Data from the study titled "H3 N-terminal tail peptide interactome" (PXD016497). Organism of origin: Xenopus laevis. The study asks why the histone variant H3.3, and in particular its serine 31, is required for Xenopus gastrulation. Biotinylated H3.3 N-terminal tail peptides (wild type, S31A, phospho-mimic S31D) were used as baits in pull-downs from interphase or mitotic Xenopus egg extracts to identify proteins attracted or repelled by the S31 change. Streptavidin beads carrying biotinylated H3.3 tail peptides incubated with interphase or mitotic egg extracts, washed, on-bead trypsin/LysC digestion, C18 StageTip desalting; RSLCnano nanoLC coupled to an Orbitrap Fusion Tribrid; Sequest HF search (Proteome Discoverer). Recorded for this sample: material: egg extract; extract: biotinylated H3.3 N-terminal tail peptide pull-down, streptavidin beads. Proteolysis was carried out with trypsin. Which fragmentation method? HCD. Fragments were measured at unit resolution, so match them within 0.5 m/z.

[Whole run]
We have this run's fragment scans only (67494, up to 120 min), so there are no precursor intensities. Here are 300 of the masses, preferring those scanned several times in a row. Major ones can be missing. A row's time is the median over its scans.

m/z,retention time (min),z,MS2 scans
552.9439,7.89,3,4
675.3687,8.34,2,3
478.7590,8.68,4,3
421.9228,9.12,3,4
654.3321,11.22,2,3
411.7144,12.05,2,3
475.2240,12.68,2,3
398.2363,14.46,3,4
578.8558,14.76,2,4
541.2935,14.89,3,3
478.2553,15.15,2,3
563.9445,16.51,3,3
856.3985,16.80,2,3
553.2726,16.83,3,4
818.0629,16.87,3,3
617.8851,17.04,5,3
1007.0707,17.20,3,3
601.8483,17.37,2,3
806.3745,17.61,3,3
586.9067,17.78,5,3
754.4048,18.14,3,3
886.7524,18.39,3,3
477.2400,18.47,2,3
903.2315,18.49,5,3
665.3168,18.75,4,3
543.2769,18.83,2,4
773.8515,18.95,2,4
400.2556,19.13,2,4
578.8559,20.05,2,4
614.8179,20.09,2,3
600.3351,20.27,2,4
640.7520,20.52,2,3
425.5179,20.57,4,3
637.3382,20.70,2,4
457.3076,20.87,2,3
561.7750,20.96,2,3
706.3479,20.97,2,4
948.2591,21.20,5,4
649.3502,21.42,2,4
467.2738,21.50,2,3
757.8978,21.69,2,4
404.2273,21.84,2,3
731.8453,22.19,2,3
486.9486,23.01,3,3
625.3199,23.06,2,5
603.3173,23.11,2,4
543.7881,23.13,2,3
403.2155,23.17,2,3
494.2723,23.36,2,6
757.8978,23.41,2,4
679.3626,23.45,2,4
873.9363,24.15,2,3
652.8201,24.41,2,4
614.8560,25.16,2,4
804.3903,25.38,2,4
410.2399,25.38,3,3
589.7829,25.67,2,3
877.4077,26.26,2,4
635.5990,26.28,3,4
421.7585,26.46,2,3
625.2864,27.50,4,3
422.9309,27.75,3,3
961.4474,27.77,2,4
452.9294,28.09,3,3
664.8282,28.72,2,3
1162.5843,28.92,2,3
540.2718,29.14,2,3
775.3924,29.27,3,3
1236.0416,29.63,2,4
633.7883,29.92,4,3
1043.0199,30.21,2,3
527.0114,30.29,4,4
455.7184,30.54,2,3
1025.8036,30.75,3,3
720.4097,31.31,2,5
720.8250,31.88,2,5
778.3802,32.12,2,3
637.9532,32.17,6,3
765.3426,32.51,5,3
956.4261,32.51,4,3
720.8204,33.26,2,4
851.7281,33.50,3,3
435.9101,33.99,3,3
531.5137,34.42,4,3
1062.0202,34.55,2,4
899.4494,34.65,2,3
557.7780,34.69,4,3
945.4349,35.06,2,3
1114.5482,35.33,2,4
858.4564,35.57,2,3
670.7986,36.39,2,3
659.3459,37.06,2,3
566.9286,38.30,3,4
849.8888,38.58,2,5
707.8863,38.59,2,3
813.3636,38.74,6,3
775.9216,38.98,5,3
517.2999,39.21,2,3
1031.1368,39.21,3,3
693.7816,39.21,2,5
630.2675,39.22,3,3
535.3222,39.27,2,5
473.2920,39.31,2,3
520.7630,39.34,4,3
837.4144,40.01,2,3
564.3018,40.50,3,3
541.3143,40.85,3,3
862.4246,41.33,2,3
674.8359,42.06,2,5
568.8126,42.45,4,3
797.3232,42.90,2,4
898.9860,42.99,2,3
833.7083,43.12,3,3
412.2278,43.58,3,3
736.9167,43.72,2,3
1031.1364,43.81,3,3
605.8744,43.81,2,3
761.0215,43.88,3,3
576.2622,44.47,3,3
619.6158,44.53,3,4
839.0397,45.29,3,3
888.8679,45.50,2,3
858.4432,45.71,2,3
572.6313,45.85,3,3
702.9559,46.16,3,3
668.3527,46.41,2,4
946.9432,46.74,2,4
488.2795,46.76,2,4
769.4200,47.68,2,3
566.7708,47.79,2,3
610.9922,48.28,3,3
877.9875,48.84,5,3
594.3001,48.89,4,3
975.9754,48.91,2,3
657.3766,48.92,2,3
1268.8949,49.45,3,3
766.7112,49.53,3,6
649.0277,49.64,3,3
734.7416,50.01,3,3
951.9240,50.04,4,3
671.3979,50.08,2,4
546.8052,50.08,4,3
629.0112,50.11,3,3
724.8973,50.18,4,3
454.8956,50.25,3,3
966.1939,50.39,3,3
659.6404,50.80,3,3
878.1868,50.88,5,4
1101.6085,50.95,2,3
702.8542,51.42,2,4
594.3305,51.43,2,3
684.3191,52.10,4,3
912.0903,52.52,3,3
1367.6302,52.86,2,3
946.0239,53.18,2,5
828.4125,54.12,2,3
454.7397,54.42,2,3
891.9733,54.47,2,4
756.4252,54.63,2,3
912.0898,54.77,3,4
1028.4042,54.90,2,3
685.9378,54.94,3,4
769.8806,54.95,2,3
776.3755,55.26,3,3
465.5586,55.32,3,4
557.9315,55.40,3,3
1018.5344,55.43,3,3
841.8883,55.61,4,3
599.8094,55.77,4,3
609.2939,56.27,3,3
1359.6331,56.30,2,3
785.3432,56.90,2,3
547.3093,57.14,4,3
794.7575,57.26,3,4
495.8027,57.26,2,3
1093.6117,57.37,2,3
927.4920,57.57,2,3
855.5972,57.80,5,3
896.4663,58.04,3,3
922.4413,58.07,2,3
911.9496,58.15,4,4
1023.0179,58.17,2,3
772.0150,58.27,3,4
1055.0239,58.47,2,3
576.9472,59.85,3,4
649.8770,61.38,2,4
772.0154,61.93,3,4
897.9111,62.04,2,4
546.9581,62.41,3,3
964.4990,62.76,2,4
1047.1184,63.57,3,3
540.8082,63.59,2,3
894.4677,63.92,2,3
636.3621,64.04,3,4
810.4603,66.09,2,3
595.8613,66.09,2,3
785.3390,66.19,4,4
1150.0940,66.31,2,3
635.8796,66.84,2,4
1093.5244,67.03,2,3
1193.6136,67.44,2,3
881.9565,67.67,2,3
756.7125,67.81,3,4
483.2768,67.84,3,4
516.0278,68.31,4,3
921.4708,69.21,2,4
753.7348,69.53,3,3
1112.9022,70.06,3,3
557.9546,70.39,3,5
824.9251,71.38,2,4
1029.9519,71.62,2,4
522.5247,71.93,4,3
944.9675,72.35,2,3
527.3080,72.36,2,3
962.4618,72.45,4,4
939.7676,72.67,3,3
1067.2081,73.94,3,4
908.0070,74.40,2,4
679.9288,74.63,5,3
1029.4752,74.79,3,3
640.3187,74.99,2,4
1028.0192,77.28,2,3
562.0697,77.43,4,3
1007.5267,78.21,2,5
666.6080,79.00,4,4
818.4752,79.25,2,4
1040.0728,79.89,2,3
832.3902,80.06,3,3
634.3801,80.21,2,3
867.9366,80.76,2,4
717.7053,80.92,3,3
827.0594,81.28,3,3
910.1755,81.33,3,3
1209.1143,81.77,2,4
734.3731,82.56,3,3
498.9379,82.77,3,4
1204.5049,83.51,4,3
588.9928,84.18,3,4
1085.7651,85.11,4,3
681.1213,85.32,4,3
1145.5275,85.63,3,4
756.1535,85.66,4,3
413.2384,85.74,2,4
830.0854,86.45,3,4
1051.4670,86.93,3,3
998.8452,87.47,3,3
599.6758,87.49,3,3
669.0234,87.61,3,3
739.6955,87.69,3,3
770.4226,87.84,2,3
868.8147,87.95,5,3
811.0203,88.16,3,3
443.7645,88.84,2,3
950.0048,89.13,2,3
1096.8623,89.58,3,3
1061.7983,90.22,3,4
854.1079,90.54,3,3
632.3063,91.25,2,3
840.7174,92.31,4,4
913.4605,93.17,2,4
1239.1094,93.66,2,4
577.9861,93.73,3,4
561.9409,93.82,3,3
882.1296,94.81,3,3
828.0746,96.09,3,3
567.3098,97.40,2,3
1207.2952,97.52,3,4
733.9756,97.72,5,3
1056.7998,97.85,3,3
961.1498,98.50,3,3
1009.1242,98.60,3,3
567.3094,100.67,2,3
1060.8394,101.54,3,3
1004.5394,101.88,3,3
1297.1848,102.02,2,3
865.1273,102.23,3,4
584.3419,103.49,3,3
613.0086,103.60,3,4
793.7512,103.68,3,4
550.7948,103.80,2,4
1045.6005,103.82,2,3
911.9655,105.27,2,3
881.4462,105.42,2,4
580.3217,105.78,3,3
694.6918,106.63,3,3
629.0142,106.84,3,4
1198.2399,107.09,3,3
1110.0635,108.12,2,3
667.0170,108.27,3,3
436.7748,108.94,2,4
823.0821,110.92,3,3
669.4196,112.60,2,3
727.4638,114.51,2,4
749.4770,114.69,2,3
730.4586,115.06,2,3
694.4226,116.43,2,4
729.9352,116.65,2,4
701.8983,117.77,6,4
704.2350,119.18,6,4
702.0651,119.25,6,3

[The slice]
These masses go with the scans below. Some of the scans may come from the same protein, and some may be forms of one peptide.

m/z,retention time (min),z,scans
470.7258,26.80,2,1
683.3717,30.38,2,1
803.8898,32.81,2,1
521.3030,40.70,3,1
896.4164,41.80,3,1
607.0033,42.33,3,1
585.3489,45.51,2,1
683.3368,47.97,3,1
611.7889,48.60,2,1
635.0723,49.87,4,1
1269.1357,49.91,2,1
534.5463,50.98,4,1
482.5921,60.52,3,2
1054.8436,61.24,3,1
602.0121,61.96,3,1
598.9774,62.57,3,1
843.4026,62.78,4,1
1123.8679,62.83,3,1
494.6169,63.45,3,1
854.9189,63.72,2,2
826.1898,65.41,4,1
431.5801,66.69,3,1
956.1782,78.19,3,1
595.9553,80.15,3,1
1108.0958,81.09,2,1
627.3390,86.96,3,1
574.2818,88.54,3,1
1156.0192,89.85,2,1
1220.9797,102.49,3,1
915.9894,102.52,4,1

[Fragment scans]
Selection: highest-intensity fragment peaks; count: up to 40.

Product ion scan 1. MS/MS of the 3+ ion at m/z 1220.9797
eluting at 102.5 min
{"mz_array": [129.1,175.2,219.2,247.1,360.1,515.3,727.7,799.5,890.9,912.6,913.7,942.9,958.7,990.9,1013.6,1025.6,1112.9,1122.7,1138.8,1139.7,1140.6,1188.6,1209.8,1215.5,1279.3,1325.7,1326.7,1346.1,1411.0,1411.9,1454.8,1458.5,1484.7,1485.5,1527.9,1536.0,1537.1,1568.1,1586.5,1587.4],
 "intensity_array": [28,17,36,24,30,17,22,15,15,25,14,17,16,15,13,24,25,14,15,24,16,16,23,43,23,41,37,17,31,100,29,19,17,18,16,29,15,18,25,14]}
Matched peaks: 175.2 -> y1 | 515.3 -> y4 | 799.5 -> y7 | 912.6 -> y8 | 1025.6 -> y9 | 1139.7 -> y10 | 1325.7 -> y12 | 727.7 -> y13++ | 890.9 -> y16++ | 1411.0 -> y25++ | 1484.7 -> y26++ | 247.1 -> b2 | 360.1 -> b3 | 1122.7 -> y10-NH3 | 219.2 -> a2 | 913.7 -> y8 isotope | 1140.6 -> y10 isotope | 1326.7 -> y12 isotope
Call: FVLMTTFPNKDLNDEDLTLKDANLLNAVIVQR (90%)

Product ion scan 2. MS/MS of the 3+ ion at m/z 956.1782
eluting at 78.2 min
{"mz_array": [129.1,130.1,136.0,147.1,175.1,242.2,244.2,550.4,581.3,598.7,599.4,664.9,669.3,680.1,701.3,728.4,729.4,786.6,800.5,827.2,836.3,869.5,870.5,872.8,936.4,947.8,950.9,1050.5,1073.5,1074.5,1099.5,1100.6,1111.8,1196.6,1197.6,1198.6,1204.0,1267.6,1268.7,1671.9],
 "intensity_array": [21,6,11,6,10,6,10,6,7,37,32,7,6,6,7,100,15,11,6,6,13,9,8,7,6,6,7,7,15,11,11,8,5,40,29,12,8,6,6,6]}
Matched peaks: 147.1 -> y1 | 1099.5 -> y10 | 550.4 -> y10++ | 1196.6 -> y11 | 598.7 -> y11++ | 242.2 -> b2 | 869.5 -> b8 | 664.9 -> b12++ | 836.3 -> b16++ | 129.1 -> y1-H2O | 244.2 -> y2-H2O | 581.3 -> b5-NH3 | 728.4 -> a7 | 1100.6 -> y10 isotope | 1197.6 -> y11 isotope
Call: KINELTGIKESDTGLAPPALWDLAADK (90%)

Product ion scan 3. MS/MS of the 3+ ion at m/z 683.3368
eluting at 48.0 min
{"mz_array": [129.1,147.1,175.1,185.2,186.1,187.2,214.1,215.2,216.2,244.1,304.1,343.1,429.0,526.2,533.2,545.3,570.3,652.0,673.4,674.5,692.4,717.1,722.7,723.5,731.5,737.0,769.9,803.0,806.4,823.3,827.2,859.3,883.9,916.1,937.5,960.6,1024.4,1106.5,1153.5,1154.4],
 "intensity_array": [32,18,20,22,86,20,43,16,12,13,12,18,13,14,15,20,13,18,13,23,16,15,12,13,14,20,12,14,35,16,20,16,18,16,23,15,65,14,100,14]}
Matched peaks: 147.1 -> y1 | 674.5 -> y6 | 859.3 -> y8 | 722.7 -> y13++ | 129.1 -> y1-H2O | 960.6 -> y17++ or y9
Call: QSRTMLCHMTGQVTGRNK (95%)

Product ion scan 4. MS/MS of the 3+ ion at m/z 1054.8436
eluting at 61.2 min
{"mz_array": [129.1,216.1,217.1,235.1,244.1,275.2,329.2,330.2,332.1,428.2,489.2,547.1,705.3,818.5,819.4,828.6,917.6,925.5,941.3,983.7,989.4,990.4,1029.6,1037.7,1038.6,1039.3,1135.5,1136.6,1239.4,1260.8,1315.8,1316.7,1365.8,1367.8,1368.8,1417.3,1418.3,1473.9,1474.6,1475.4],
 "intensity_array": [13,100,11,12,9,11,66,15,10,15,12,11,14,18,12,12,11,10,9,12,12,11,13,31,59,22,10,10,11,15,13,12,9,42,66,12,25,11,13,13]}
Matched peaks: 275.2 -> y2 | 489.2 -> y4 | 705.3 -> y6 | 818.5 -> y7 | 917.6 -> y8 | 1135.5 -> y10 | 1365.8 -> y12 | 989.4 -> y17++ | 1037.7 -> y18++ | 1367.8 -> y24++ | 1417.3 -> y25++ | 1473.9 -> y26++ | 216.1 -> b2 | 329.2 -> b3 | 428.2 -> b4 | 129.1 -> y1-H2O or y2-H2O++ | 819.4 -> y7 isotope
Call: SQLVSQMEAIPHKDTMTESMVLSEDVQK selected as M+1 (90%)

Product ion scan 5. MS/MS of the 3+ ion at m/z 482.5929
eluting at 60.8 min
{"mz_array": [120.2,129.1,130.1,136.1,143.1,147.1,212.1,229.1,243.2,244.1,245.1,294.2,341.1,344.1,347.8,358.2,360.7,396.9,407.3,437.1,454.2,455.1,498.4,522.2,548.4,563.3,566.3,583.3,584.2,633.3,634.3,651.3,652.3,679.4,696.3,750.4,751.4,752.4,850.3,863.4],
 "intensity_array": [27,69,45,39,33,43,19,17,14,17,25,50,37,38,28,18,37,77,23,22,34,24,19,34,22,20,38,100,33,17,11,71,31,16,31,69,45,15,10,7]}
Matched peaks: 147.1 -> y1 | 294.2 -> y2 | 407.3 -> y3 | 522.2 -> y4 | 651.3 -> y5 | 750.4 -> y6 | 863.4 -> y7 | 243.2 -> b2 | 454.2 -> b4 | 583.3 -> b5 | 696.3 -> b6 | 129.1 -> y1-H2O | 633.3 -> y5-H2O | 437.1 -> b4-NH3 | 566.3 -> b5-NH3 | 679.4 -> b6-NH3 | 120.2 -> Imm-F | 584.2 -> b5 isotope | 652.3 -> y5 isotope
Call: KNPNELVEDLFK (99%)

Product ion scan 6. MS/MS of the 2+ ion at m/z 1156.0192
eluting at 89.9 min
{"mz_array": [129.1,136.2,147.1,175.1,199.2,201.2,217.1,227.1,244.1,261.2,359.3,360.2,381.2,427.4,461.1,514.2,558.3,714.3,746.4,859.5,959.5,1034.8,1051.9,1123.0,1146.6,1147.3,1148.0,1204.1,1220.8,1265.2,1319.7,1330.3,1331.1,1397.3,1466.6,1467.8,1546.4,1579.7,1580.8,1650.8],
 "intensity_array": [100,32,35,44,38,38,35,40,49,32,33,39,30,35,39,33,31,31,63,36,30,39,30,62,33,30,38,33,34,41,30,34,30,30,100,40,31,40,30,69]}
Matched peaks: 147.1 -> y1 | 359.3 -> y3 | 558.3 -> y5 | 746.4 -> y7 | 859.5 -> y8 | 1466.6 -> y14 | 1579.7 -> y15 | 1650.8 -> y16 | 217.1 -> b2 | 461.1 -> b4 | 129.1 -> y1-H2O | 714.3 -> b7-H2O | 1146.6 -> precursor-H2O++ | 1148.0 -> precursor-NH3++ | 1467.8 -> y14 isotope | 1580.8 -> y15 isotope
Call: TDEDAEAICS(-h2o)M(ox)CNALSTAQIVK (85%)

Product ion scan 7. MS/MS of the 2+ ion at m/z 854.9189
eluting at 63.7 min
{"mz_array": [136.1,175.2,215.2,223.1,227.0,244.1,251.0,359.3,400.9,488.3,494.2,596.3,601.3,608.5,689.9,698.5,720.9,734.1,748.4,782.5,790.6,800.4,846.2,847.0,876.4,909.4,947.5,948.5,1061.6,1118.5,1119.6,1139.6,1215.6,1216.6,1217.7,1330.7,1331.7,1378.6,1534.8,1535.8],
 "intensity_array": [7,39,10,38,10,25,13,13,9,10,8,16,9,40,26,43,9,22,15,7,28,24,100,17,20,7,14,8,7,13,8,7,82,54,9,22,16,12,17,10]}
Matched peaks: 175.2 -> y1 | 359.3 -> y3 | 488.3 -> y4 | 601.3 -> y5 | 748.4 -> y6 | 876.4 -> y7 | 947.5 -> y8 | 1061.6 -> y9 | 1118.5 -> y10 | 1215.6 -> y11 | 608.5 -> y11++ | 1330.7 -> y12 | 251.0 -> b2 | 494.2 -> b4 | 1534.8 -> b14 | 720.9 -> y13-H2O++ | 223.1 -> a2 | 846.2 -> precursor-H2O++ | 136.1 -> Imm-Y | 948.5 -> y8 isotope | 1119.6 -> y10 isotope | 1216.6 -> y11 isotope | 1331.7 -> y12 isotope | 1535.8 -> b14 isotope
Call: SYQDPGNAQFLEAIR (99%)

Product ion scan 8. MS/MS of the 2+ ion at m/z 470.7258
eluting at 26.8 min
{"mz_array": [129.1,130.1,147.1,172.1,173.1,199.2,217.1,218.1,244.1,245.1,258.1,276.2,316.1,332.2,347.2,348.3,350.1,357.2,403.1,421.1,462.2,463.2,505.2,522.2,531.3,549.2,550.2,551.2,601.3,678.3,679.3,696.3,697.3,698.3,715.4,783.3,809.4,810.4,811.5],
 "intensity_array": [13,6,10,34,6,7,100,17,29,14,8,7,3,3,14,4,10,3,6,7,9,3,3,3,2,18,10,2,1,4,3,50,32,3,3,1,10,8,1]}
Matched peaks: 147.1 -> y1 | 276.2 -> y2 | 347.2 -> y3 | 462.2 -> y4 | 549.2 -> y5 | 696.3 -> y6 | 809.4 -> y7 | 245.1 -> b2 | 129.1 -> y1-H2O | 258.1 -> y2-H2O | 531.3 -> y5-H2O | 678.3 -> y6-H2O | 217.1 -> a2 | 463.2 -> y4 isotope
Call: MIFSDAEK (99%)

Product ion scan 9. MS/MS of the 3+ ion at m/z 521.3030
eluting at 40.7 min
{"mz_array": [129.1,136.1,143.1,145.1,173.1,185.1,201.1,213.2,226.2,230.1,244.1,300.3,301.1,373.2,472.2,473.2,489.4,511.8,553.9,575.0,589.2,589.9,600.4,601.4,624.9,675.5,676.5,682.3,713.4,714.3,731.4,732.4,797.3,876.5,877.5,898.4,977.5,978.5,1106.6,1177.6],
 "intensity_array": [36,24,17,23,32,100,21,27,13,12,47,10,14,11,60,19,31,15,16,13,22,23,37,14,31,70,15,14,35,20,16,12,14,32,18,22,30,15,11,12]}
Matched peaks: 472.2 -> y4 | 600.4 -> y5 | 713.4 -> y6 | 876.5 -> y7 | 977.5 -> y8 | 489.4 -> y8++ | 1106.6 -> y9 | 553.9 -> y9++ | 1177.6 -> y10 | 589.2 -> y10++ | 624.9 -> y11++ | 675.5 -> y12++ | 213.2 -> b2 | 244.1 -> y2-H2O | 185.1 -> a2 | 136.1 -> Imm-Y | 473.2 -> y4 isotope | 601.4 -> y5 isotope | 714.3 -> y6 isotope | 877.5 -> y7 isotope | 978.5 -> y8 isotope
Call: LVTAAETYIKPISR (99%)

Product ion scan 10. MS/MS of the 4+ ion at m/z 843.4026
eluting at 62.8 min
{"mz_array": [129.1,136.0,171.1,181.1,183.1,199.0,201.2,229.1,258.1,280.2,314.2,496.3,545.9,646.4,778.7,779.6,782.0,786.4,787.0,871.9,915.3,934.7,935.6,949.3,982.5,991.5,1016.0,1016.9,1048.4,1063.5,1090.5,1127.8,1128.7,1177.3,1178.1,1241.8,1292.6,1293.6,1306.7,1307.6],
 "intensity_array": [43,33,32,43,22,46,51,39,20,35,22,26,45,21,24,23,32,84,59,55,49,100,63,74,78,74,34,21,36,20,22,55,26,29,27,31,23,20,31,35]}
Matched peaks: 646.4 -> y5 | 991.5 -> y9 | 496.3 -> y9++ | 1090.5 -> y10 | 545.9 -> y10++ | 1292.6 -> y12 | 1063.5 -> y19++ | 1127.8 -> y20++ | 1177.3 -> y21++ | 1306.7 -> y23++ | 915.3 -> y24+++ | 229.1 -> b2 | 314.2 -> b6++ | 129.1 -> y1-H2O | 258.1 -> y2-H2O | 201.2 -> a2 | 934.7 -> y17++ or y8 | 136.0 -> Imm-Y | 1293.6 -> y12 isotope
Call: IDPTVTMMQVEEKPDVTYSDVGGCKEQIEK selected as M+1 (90%)

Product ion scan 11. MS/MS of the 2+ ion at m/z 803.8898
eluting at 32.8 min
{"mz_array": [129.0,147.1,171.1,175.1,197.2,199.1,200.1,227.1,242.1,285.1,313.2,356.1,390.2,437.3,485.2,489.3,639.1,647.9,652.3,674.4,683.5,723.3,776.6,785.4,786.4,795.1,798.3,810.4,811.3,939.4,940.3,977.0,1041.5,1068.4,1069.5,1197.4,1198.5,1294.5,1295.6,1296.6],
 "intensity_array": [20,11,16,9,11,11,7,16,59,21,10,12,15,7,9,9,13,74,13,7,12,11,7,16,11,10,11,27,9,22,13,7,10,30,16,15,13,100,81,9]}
Matched peaks: 175.1 -> y1 | 390.2 -> y4 | 489.3 -> y5 | 652.3 -> y6 | 723.3 -> y7 | 810.4 -> y8 | 939.4 -> y9 | 1068.4 -> y10 | 1197.4 -> y11 | 1294.5 -> y12 | 647.9 -> y12++ | 683.5 -> y13++ | 171.1 -> b2 | 242.1 -> b3 | 313.2 -> b4 | 674.4 -> y13-H2O++ | 285.1 -> a4 | 795.1 -> precursor-H2O++ | 811.3 -> y8 isotope | 940.3 -> y9 isotope | 1069.5 -> y10 isotope | 1198.5 -> y11 isotope | 1295.6 -> y12 isotope
Call: LGAAPEEESAYVAGSR (99%)

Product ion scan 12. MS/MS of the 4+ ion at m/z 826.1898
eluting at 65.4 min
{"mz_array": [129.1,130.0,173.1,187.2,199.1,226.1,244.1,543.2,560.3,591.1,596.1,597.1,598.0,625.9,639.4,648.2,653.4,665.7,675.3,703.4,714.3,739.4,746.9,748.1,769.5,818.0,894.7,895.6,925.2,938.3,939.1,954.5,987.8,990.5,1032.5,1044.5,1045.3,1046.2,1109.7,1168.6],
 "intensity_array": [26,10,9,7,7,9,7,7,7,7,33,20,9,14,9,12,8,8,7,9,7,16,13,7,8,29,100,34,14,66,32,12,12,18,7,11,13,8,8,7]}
Matched peaks: 596.1 -> y10++ | 894.7 -> y16++ | 938.3 -> y17++ | 625.9 -> y17+++ | 987.8 -> y18++ | 769.5 -> b7 | 954.5 -> b9 | 543.2 -> b10++ | 714.3 -> b13++ | 653.4 -> b6-NH3 or y11++
Call: KIGELEVGQMENVSPGQTVDEPIRPVNIPR (90%)

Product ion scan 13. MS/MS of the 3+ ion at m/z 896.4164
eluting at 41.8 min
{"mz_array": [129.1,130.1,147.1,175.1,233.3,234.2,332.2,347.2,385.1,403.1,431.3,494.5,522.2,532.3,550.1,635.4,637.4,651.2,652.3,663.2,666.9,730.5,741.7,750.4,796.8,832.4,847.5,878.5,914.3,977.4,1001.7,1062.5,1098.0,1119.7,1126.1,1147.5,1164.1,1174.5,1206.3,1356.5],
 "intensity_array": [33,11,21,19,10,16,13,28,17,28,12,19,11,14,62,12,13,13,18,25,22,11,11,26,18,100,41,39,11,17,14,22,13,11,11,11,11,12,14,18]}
Matched peaks: none made
Call: unidentified

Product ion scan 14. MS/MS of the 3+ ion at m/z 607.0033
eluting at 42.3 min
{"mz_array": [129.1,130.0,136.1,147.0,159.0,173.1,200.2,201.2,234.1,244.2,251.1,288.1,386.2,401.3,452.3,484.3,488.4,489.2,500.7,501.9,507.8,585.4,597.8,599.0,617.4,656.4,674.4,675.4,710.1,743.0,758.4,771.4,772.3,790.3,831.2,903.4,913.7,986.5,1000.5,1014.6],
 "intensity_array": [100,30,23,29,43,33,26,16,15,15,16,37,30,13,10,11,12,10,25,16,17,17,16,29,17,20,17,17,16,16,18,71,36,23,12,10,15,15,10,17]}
Matched peaks: 401.3 -> y3 | 617.4 -> y5 | 674.4 -> y6 | 771.4 -> y7 | 386.2 -> y7++ | 831.2 -> y14++ | 159.0 -> b2 | 484.3 -> y4-H2O | 656.4 -> y6-H2O | 903.4 -> b8-NH3 | 288.1 -> y2 or b3 | 710.1 -> y12++ or b13++ | 136.1 -> Imm-Y | 772.3 -> y7 isotope
Call: SAEILKDYKPGDTILR (99%)

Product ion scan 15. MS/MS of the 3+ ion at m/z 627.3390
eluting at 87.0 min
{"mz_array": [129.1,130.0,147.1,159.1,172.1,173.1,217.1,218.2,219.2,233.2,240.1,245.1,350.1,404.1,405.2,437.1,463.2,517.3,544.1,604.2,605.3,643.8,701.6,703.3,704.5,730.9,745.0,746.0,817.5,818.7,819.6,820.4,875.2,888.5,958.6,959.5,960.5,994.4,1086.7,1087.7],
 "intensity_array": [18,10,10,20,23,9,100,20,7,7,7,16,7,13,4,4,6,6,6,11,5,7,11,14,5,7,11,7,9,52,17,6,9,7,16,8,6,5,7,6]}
Matched peaks: 147.1 -> y1 | 218.2 -> y2 | 404.1 -> y3 | 517.3 -> y4 | 604.2 -> y5 | 958.6 -> y9 | 1086.7 -> y10 | 544.1 -> y10++ | 643.8 -> y12++ | 701.6 -> y13++ | 745.0 -> y14++ | 818.7 -> y15++ | 875.2 -> y16++ | 245.1 -> b2 | 240.1 -> b4++ | 129.1 -> y1-H2O | 217.1 -> a2 | 159.1 -> Imm-W | 405.2 -> y3 isotope | 605.3 -> y5 isotope | 959.5 -> y9 isotope | 1087.7 -> y10 isotope
Call: MIFSDAEKAAIVSLWAK (99%)

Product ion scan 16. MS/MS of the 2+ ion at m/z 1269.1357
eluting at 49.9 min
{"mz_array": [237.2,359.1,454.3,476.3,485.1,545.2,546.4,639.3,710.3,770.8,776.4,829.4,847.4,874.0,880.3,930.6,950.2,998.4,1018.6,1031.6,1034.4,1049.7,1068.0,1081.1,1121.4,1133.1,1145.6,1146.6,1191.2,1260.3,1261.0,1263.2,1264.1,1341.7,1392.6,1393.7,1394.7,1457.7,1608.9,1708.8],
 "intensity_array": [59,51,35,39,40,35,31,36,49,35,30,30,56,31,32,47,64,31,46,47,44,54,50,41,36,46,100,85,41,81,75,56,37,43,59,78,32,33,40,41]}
Matched peaks: 476.3 -> y4 | 639.3 -> y5 | 710.3 -> y6 | 1034.4 -> y9 | 1121.4 -> y10 | 1392.6 -> y13 | 1708.8 -> y16 | 545.2 -> b5 | 829.4 -> b7 | 1031.6 -> b19++ | 1081.1 -> b20++ | 1145.6 -> b10 or b21++ | 1260.3 -> precursor-H2O++
Call: SWASLFHTSKPSSSPQVAYVETK (90%)

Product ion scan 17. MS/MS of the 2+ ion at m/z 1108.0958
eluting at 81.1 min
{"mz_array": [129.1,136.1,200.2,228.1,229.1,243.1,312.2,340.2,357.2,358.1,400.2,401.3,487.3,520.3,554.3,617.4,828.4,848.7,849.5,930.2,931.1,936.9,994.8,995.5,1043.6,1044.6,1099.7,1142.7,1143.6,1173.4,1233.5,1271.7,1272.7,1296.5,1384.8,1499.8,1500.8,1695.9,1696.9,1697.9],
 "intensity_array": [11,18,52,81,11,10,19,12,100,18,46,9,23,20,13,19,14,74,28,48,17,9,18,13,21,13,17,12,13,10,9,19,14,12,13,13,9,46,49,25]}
Matched peaks: 400.2 -> y4 | 487.3 -> y5 | 828.4 -> y8 | 1043.6 -> y10 | 1142.7 -> y11 | 1271.7 -> y12 | 1384.8 -> y13 | 1499.8 -> y14 | 1695.9 -> y16 | 848.7 -> y16++ | 930.2 -> y17++ | 994.8 -> y18++ | 228.1 -> b2 | 357.2 -> b3 | 520.3 -> b4 | 617.4 -> b5 | 129.1 -> y1-H2O | 340.2 -> b3-NH3 | 200.2 -> a2 | 136.1 -> Imm-Y | 358.1 -> b3 isotope | 401.3 -> y4 isotope | 1044.6 -> y10 isotope | 1272.7 -> y12 isotope | 1500.8 -> y14 isotope | 1696.9 -> y16 isotope
Call: NIEYPVDLEVSKDLLSPGVK (99%)

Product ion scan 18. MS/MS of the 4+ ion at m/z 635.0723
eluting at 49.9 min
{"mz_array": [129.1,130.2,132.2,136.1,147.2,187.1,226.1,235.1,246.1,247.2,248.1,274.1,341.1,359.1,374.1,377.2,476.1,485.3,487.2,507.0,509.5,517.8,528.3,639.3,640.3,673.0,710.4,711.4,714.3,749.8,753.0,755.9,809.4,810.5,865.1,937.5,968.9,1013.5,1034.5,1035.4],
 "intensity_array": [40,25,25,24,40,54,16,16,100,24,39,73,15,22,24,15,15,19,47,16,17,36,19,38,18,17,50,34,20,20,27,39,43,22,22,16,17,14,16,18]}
The same neutral mass as scan 16, in a different charge state and at about the same time. The peaks in common include that scan's y4, y5, y6 and y9.
Matched peaks: 147.2 -> y1 | 248.1 -> y2 | 377.2 -> y3 | 476.1 -> y4 | 639.3 -> y5 | 710.4 -> y6 | 809.4 -> y7 | 937.5 -> y8 | 1034.5 -> y9 | 517.8 -> y9++ | 274.1 -> b2 | 509.5 -> b9++ | 865.1 -> b16++ | 129.1 -> y1-H2O | 359.1 -> y3-H2O | 246.1 -> a2 | 136.1 -> Imm-Y | 640.3 -> y5 isotope | 810.5 -> y7 isotope
Call: SWASLFHTSKPSSSPQVAYVETK (99%)

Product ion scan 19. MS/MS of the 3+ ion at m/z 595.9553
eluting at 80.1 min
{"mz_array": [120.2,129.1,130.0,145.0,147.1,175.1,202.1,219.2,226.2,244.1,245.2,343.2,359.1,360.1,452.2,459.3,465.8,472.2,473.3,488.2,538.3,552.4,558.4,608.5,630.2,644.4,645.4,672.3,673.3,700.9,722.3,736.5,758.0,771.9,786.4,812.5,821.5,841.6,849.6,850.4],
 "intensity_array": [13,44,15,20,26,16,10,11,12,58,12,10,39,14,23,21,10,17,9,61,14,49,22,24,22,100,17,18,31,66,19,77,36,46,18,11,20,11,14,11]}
Matched peaks: 147.1 -> y1 | 244.1 -> y2 | 786.4 -> b7 | 644.4 -> b12++ | 736.5 -> b14++ | 771.9 -> b15++ | 129.1 -> y1-H2O | 226.2 -> y2-H2O | 552.4 -> y11++ or y6-H2O | 120.2 -> Imm-F
Call: DTTVCYCVSPFAALAPK (60%)

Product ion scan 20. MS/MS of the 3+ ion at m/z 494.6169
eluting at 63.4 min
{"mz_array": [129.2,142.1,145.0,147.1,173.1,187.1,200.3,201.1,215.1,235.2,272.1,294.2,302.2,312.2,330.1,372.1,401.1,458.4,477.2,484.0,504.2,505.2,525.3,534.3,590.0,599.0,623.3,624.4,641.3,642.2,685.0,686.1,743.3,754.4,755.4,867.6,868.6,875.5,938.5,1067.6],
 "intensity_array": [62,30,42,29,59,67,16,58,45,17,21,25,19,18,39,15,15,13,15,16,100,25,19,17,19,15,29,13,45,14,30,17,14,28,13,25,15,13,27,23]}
Matched peaks: 147.1 -> y1 | 294.2 -> y2 | 504.2 -> y4 | 641.3 -> y5 | 754.4 -> y6 | 867.6 -> y7 | 938.5 -> y8 | 1067.6 -> y9 | 534.3 -> y9++ | 599.0 -> y10++ | 685.0 -> y12++ | 215.1 -> b2 | 623.3 -> y5-H2O | 525.3 -> y9-H2O++ | 590.0 -> y10-H2O++ | 187.1 -> a2 | 505.2 -> y4 isotope | 624.4 -> y5-H2O isotope | 642.2 -> y5 isotope | 755.4 -> y6 isotope | 868.6 -> y7 isotope
Call: ITAEEALIHPLFK (99%)

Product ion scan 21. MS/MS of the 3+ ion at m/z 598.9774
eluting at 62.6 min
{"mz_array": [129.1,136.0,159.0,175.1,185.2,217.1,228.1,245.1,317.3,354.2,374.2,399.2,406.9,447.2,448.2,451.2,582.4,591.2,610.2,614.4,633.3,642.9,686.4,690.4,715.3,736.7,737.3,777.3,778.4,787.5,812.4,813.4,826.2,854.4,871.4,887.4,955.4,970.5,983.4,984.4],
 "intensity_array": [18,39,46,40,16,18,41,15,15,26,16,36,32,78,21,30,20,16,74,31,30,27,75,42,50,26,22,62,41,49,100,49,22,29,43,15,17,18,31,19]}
Matched peaks: 175.1 -> y1 | 451.2 -> y3 | 614.4 -> y4 | 715.3 -> y5 | 812.4 -> y6 | 406.9 -> y6++ | 610.2 -> b6 | 354.2 -> b7++ | 854.4 -> b8 | 983.4 -> b9 | 591.2 -> b11++ | 582.4 -> b11-H2O++ | 136.0 -> Imm-Y | 813.4 -> y6 isotope | 984.4 -> b9 isotope
Call: DIRPGAPFEPTYIYR (99%)

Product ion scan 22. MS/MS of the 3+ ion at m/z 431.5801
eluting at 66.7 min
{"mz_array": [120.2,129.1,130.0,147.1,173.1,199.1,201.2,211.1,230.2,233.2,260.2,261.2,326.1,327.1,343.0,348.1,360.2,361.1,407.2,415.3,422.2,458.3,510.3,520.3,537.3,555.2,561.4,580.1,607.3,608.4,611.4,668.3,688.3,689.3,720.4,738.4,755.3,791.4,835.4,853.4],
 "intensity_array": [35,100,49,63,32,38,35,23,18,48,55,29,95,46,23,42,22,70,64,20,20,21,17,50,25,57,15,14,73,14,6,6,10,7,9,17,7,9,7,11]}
Matched peaks: 147.1 -> y1 | 260.2 -> y2 | 407.2 -> y3 | 520.3 -> y4 | 607.3 -> y5 | 738.4 -> y6 | 853.4 -> y7 | 230.2 -> b2 | 555.2 -> b5 | 129.1 -> y1-H2O | 835.4 -> y7-H2O | 422.2 -> b4-H2O | 537.3 -> b5-H2O | 668.3 -> b6-H2O | 755.3 -> b7-H2O | 120.2 -> Imm-F | 608.4 -> y5 isotope
Call: KTPLDMSLFLK (99%)

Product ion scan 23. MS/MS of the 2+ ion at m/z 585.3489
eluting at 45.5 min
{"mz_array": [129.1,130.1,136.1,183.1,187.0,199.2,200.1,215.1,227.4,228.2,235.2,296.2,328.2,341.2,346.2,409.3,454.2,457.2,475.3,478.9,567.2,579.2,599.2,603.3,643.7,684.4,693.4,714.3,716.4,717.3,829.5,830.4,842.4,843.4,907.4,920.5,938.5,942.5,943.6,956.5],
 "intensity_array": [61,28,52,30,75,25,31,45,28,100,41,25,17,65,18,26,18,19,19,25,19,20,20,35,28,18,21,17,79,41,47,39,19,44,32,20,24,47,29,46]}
Matched peaks: 346.2 -> y3 | 475.3 -> y4 | 603.3 -> y5 | 716.4 -> y6 | 829.5 -> y7 | 942.5 -> y8 | 228.2 -> b2 | 341.2 -> b3 | 454.2 -> b4 | 129.1 -> y1-H2O | 328.2 -> y3-H2O | 457.2 -> y4-H2O | 200.1 -> a2 | 717.3 -> y6 isotope | 943.6 -> y8 isotope
Call: LNLLIQEQAK (99%)

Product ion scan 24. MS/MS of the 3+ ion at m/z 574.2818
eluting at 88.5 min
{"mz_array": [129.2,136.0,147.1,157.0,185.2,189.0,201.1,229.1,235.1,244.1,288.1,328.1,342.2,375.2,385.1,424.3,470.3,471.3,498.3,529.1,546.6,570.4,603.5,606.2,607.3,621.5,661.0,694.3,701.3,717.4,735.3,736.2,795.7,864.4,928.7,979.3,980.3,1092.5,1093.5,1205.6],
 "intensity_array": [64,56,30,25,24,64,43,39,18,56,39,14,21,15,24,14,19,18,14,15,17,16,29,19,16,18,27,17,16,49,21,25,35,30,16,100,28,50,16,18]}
Matched peaks: 147.1 -> y1 | 244.1 -> y2 | 375.2 -> y3 | 606.2 -> y5 | 735.3 -> y6 | 864.4 -> y7 | 979.3 -> y8 | 1092.5 -> y9 | 546.6 -> y9++ | 1205.6 -> y10 | 603.5 -> y10++ | 661.0 -> y11++ | 717.4 -> y12++ | 795.7 -> y14++ | 189.0 -> b2 | 288.1 -> b3 | 201.1 -> b4++ | 129.2 -> y1-H2O | 498.3 -> b5-H2O | 980.3 -> y8 isotope | 1093.5 -> y9 isotope
Call: MGVLDLLDEECKMPK (99%)

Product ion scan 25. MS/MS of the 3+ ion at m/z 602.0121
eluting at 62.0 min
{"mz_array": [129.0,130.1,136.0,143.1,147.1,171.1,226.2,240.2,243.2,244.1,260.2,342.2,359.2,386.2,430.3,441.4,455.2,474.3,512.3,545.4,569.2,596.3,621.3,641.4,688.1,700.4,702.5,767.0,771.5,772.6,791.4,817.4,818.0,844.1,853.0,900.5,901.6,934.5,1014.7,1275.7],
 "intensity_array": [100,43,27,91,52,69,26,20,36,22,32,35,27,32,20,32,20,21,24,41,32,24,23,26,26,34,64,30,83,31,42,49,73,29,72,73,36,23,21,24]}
Matched peaks: 147.1 -> y1 | 260.2 -> y2 | 359.2 -> y3 | 700.4 -> y6 | 771.5 -> y7 | 386.2 -> y7++ | 900.5 -> y8 | 1275.7 -> y11 | 702.5 -> y12++ | 767.0 -> y13++ | 817.4 -> y14++ | 545.4 -> y14+++ | 853.0 -> y15++ | 569.2 -> y15+++ | 171.1 -> b2 | 791.4 -> b7 | 129.0 -> y1-H2O | 243.2 -> y2-NH3 | 844.1 -> y15-H2O++ | 512.3 -> b5-NH3 | 143.1 -> a2 | 596.3 -> precursor-H2O+++ | 772.6 -> y7 isotope | 901.6 -> y8 isotope
Call: VATEKDFLEAVNKVIK (99%)

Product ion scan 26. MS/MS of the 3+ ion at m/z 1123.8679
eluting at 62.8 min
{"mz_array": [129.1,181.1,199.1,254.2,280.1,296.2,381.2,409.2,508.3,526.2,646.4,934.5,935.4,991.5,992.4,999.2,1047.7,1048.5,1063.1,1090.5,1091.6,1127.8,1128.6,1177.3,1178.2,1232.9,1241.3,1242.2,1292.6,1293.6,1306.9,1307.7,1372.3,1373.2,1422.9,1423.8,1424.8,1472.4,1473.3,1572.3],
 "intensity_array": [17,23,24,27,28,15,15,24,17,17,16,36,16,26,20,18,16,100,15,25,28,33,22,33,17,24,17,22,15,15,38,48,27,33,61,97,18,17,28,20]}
Matched peaks: 646.4 -> y5 | 991.5 -> y9 | 1090.5 -> y10 | 1292.6 -> y12 | 1063.1 -> y19++ | 1127.8 -> y20++ | 1177.3 -> y21++ | 1241.3 -> y22++ | 1306.9 -> y23++ | 1372.3 -> y24++ | 1422.9 -> y25++ | 1472.4 -> y26++ | 526.2 -> b5 | 129.1 -> y1-H2O | 409.2 -> b4-H2O | 508.3 -> b5-H2O | 934.5 -> y8 or y17++ | 992.4 -> y9 isotope | 1293.6 -> y12 isotope
Call: IDPTVTMMQVEEKPDVTYSDVGGCKEQIEK (90%)

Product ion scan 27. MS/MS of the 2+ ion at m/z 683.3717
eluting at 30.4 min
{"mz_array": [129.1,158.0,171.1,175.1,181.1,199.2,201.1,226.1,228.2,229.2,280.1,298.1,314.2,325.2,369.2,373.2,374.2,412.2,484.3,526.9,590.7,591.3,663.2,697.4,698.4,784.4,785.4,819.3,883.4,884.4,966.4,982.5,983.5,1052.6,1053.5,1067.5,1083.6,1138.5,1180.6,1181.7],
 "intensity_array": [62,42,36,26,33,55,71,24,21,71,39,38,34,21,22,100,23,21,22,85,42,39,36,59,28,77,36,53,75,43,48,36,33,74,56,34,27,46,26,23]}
Matched peaks: 373.2 -> y3 | 697.4 -> y6 | 784.4 -> y7 | 883.4 -> y8 | 982.5 -> y9 | 1083.6 -> y10 | 1180.6 -> y11 | 129.1 -> y1-H2O | 158.0 -> a2 | 374.2 -> y3 isotope | 698.4 -> y6 isotope | 785.4 -> y7 isotope | 884.4 -> y8 isotope | 1181.7 -> y11 isotope
Call: NAPTVVSPQVPEK (99%)

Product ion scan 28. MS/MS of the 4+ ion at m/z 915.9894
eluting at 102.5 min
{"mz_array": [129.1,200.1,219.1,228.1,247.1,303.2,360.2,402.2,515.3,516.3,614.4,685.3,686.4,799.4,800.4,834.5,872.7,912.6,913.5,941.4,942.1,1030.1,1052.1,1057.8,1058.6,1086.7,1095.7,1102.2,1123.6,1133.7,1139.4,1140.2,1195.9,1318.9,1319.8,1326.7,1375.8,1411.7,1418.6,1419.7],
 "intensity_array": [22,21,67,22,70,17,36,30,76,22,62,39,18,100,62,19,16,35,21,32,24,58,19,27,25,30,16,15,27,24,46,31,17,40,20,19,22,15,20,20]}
Same neutral mass as scan 1, in a different charge state and at about the same time. The peaks in common include that scan's b2, b3, y4, y7 and y8.
Matched peaks: 303.2 -> y2 | 402.2 -> y3 | 515.3 -> y4 | 614.4 -> y5 | 685.3 -> y6 | 799.4 -> y7 | 912.6 -> y8 | 834.5 -> y15++ | 1411.7 -> y25++ | 1057.8 -> y28+++ | 247.1 -> b2 | 360.2 -> b3 | 1318.9 -> b23++ | 219.1 -> a2 | 941.4 -> b16++ or y25+++ | 516.3 -> y4 isotope | 686.4 -> y6 isotope | 800.4 -> y7 isotope | 913.5 -> y8 isotope
Call: FVLMTTFPNKDLNDEDLTLKDANLLNAVIVQR (90%)

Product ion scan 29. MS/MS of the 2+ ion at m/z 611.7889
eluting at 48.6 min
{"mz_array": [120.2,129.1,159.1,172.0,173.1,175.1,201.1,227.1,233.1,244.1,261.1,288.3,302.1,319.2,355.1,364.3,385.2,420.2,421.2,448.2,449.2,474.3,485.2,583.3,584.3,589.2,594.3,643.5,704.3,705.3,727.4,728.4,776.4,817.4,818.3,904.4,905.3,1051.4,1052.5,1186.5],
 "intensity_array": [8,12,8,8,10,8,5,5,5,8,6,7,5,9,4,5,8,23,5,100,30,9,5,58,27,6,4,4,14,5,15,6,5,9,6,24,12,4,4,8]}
Matched peaks: 175.1 -> y1 | 288.3 -> y2 | 474.3 -> y4 | 589.2 -> y5 | 704.3 -> y6 | 817.4 -> y7 | 904.4 -> y8 | 1051.4 -> y9 | 172.0 -> b2 | 319.2 -> b3 | 302.1 -> b3-NH3 | 120.2 -> Imm-F | 705.3 -> y6 isotope | 818.3 -> y7 isotope | 905.3 -> y8 isotope
Call: NGFSLDDGELR (70%); NGFSLDDGEIR (25%)

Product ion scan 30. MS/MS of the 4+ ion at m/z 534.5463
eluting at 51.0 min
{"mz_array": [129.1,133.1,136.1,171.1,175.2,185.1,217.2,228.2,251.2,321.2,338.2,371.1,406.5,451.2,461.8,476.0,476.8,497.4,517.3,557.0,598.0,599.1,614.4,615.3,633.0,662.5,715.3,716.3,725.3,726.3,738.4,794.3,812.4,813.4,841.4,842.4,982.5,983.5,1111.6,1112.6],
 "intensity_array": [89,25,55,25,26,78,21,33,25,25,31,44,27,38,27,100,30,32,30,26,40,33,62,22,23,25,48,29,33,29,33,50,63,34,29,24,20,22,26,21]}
Compared with scan 21, this peptide measures about 340.25 Da heavier. The peaks in common include scan 21's y1, y3, y4, y5, y6 and y6++.
Matched peaks: 175.2 -> y1 | 338.2 -> y2 | 451.2 -> y3 | 614.4 -> y4 | 715.3 -> y5 | 812.4 -> y6 | 406.5 -> y6++ | 171.1 -> b3++ | 725.3 -> b6 | 476.0 -> b9++ | 598.0 -> b11++ | 662.5 -> b12++ | 321.2 -> y2-NH3 | 185.1 -> a2 | 136.1 -> Imm-Y | 615.3 -> y4 isotope | 813.4 -> y6 isotope
Call: VIKDIRPGAPFEPTYIYR (99%)

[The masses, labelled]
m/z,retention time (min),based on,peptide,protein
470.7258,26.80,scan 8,MIFSDAEK,Globin domain-containing protein (A0A974BZX8)
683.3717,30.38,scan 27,NAPTVVSPQVPEK,usp10-b
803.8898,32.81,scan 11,LGAAPEEESAYVAGSR,a variant or close relative of nsfl1c.L
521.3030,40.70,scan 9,LVTAAETYIKPISR,Unconventional myosin-Va (A0A974D852)
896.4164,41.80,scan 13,unknown,-
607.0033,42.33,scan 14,SAEILKDYKPGDTILR,Unconventional myosin-Va (A0A974D852)
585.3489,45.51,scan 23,LNLLIQEQAK,Unconventional myosin-Va (A0A974D852)
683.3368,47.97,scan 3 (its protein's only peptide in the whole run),QSRTMLCHMTGQVTGRNK,kcnh4.S (rests on one peptide)
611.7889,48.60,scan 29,NGFSLDDGELR (I or L uncertain),nsfl1c.L
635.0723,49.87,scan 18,SWASLFHTSKPSSSPQVAYVETK,usp10-b
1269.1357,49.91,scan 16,SWASLFHTSKPSSSPQVAYVETK,usp10-b
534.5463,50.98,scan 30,VIKDIRPGAPFEPTYIYR,usp10-b
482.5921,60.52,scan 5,KNPNELVEDLFK,nsfl1c.L
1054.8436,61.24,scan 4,SQLVSQMEAIPHKDTMTESMVLSEDVQK selected as M+1,Unconventional myosin-Va (A0A974D852)
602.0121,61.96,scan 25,VATEKDFLEAVNKVIK,psmc2
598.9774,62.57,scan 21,DIRPGAPFEPTYIYR,usp10-b
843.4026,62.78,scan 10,IDPTVTMMQVEEKPDVTYSDVGGCKEQIEK selected as M+1,psmc2
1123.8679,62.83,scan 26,IDPTVTMMQVEEKPDVTYSDVGGCKEQIEK,psmc2
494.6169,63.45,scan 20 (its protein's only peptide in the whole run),ITAEEALIHPLFK,non-specific serine/threonine protein kinase (A0A974D413) (rests on one peptide)
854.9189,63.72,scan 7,SYQDPGNAQFLEAIR,nsfl1c.L
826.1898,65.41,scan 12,KIGELEVGQMENVSPGQTVDEPIRPVNIPR,Unconventional myosin-Va (A0A974D852)
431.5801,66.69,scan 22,KTPLDMSLFLK,Unconventional myosin-Va (A0A974D852)
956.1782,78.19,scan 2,KINELTGIKESDTGLAPPALWDLAADK,psmc2
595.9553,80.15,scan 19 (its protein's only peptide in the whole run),DTTVCYCVSPFAALAPK (uncertain),"Uncharacterized protein (A0A974I5C0), if the peptide is right (rests on one peptide)"
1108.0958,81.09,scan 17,NIEYPVDLEVSKDLLSPGVK,usp10-b
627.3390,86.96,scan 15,MIFSDAEKAAIVSLWAK,Globin domain-containing protein (A0A974BZX8)
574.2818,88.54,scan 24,MGVLDLLDEECKMPK,Unconventional myosin-Va (A0A974D852)
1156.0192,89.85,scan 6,TDEDAEAICS(-h2o)M(ox)CNALSTAQIVK,Unconventional myosin-Va (A0A974D852)
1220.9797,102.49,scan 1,FVLMTTFPNKDLNDEDLTLKDANLLNAVIVQR,nsfl1c.L
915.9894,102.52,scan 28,FVLMTTFPNKDLNDEDLTLKDANLLNAVIVQR,nsfl1c.L

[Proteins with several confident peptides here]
- Scans 1, 5, 7, 11, 28 and 29: 5 peptides of NSFL1 cofactor p47 (nsfl1c.L, Q7ZYT4) or of its close relatives.
- Scans 2, 10, 25 and 26: 3 peptides of 26S proteasome regulatory subunit 7 (psmc2, P46472). These scans cover residues 58-84, 157-186 and 403-418 of its 433 residues.
- Scans 4, 6, 9, 12, 14, 22, 23 and 24: 8 peptides of Unconventional myosin-Va (XELAEV_18020637mg, A0A974D852). These scans cover residues 24-39, 380-393, 503-517, 1042-1051, 1147-1157, 1271-1298, 1409-1438 and 1730-1751 of its 1825 residues.
- Scans 8 and 15: 2 peptides of Globin domain-containing protein (XELAEV_18045095mg, A0A974BZX8). These scans cover residues 1-17 of its 139 residues.
- Scans 16, 17, 18, 21, 27 and 30: 5 peptides of Ubiquitin carboxyl-terminal hydrolase 10-B (usp10-b, Q7ZXR7). These scans cover residues 348-383, 496-513 and 710-729 of its 805 residues.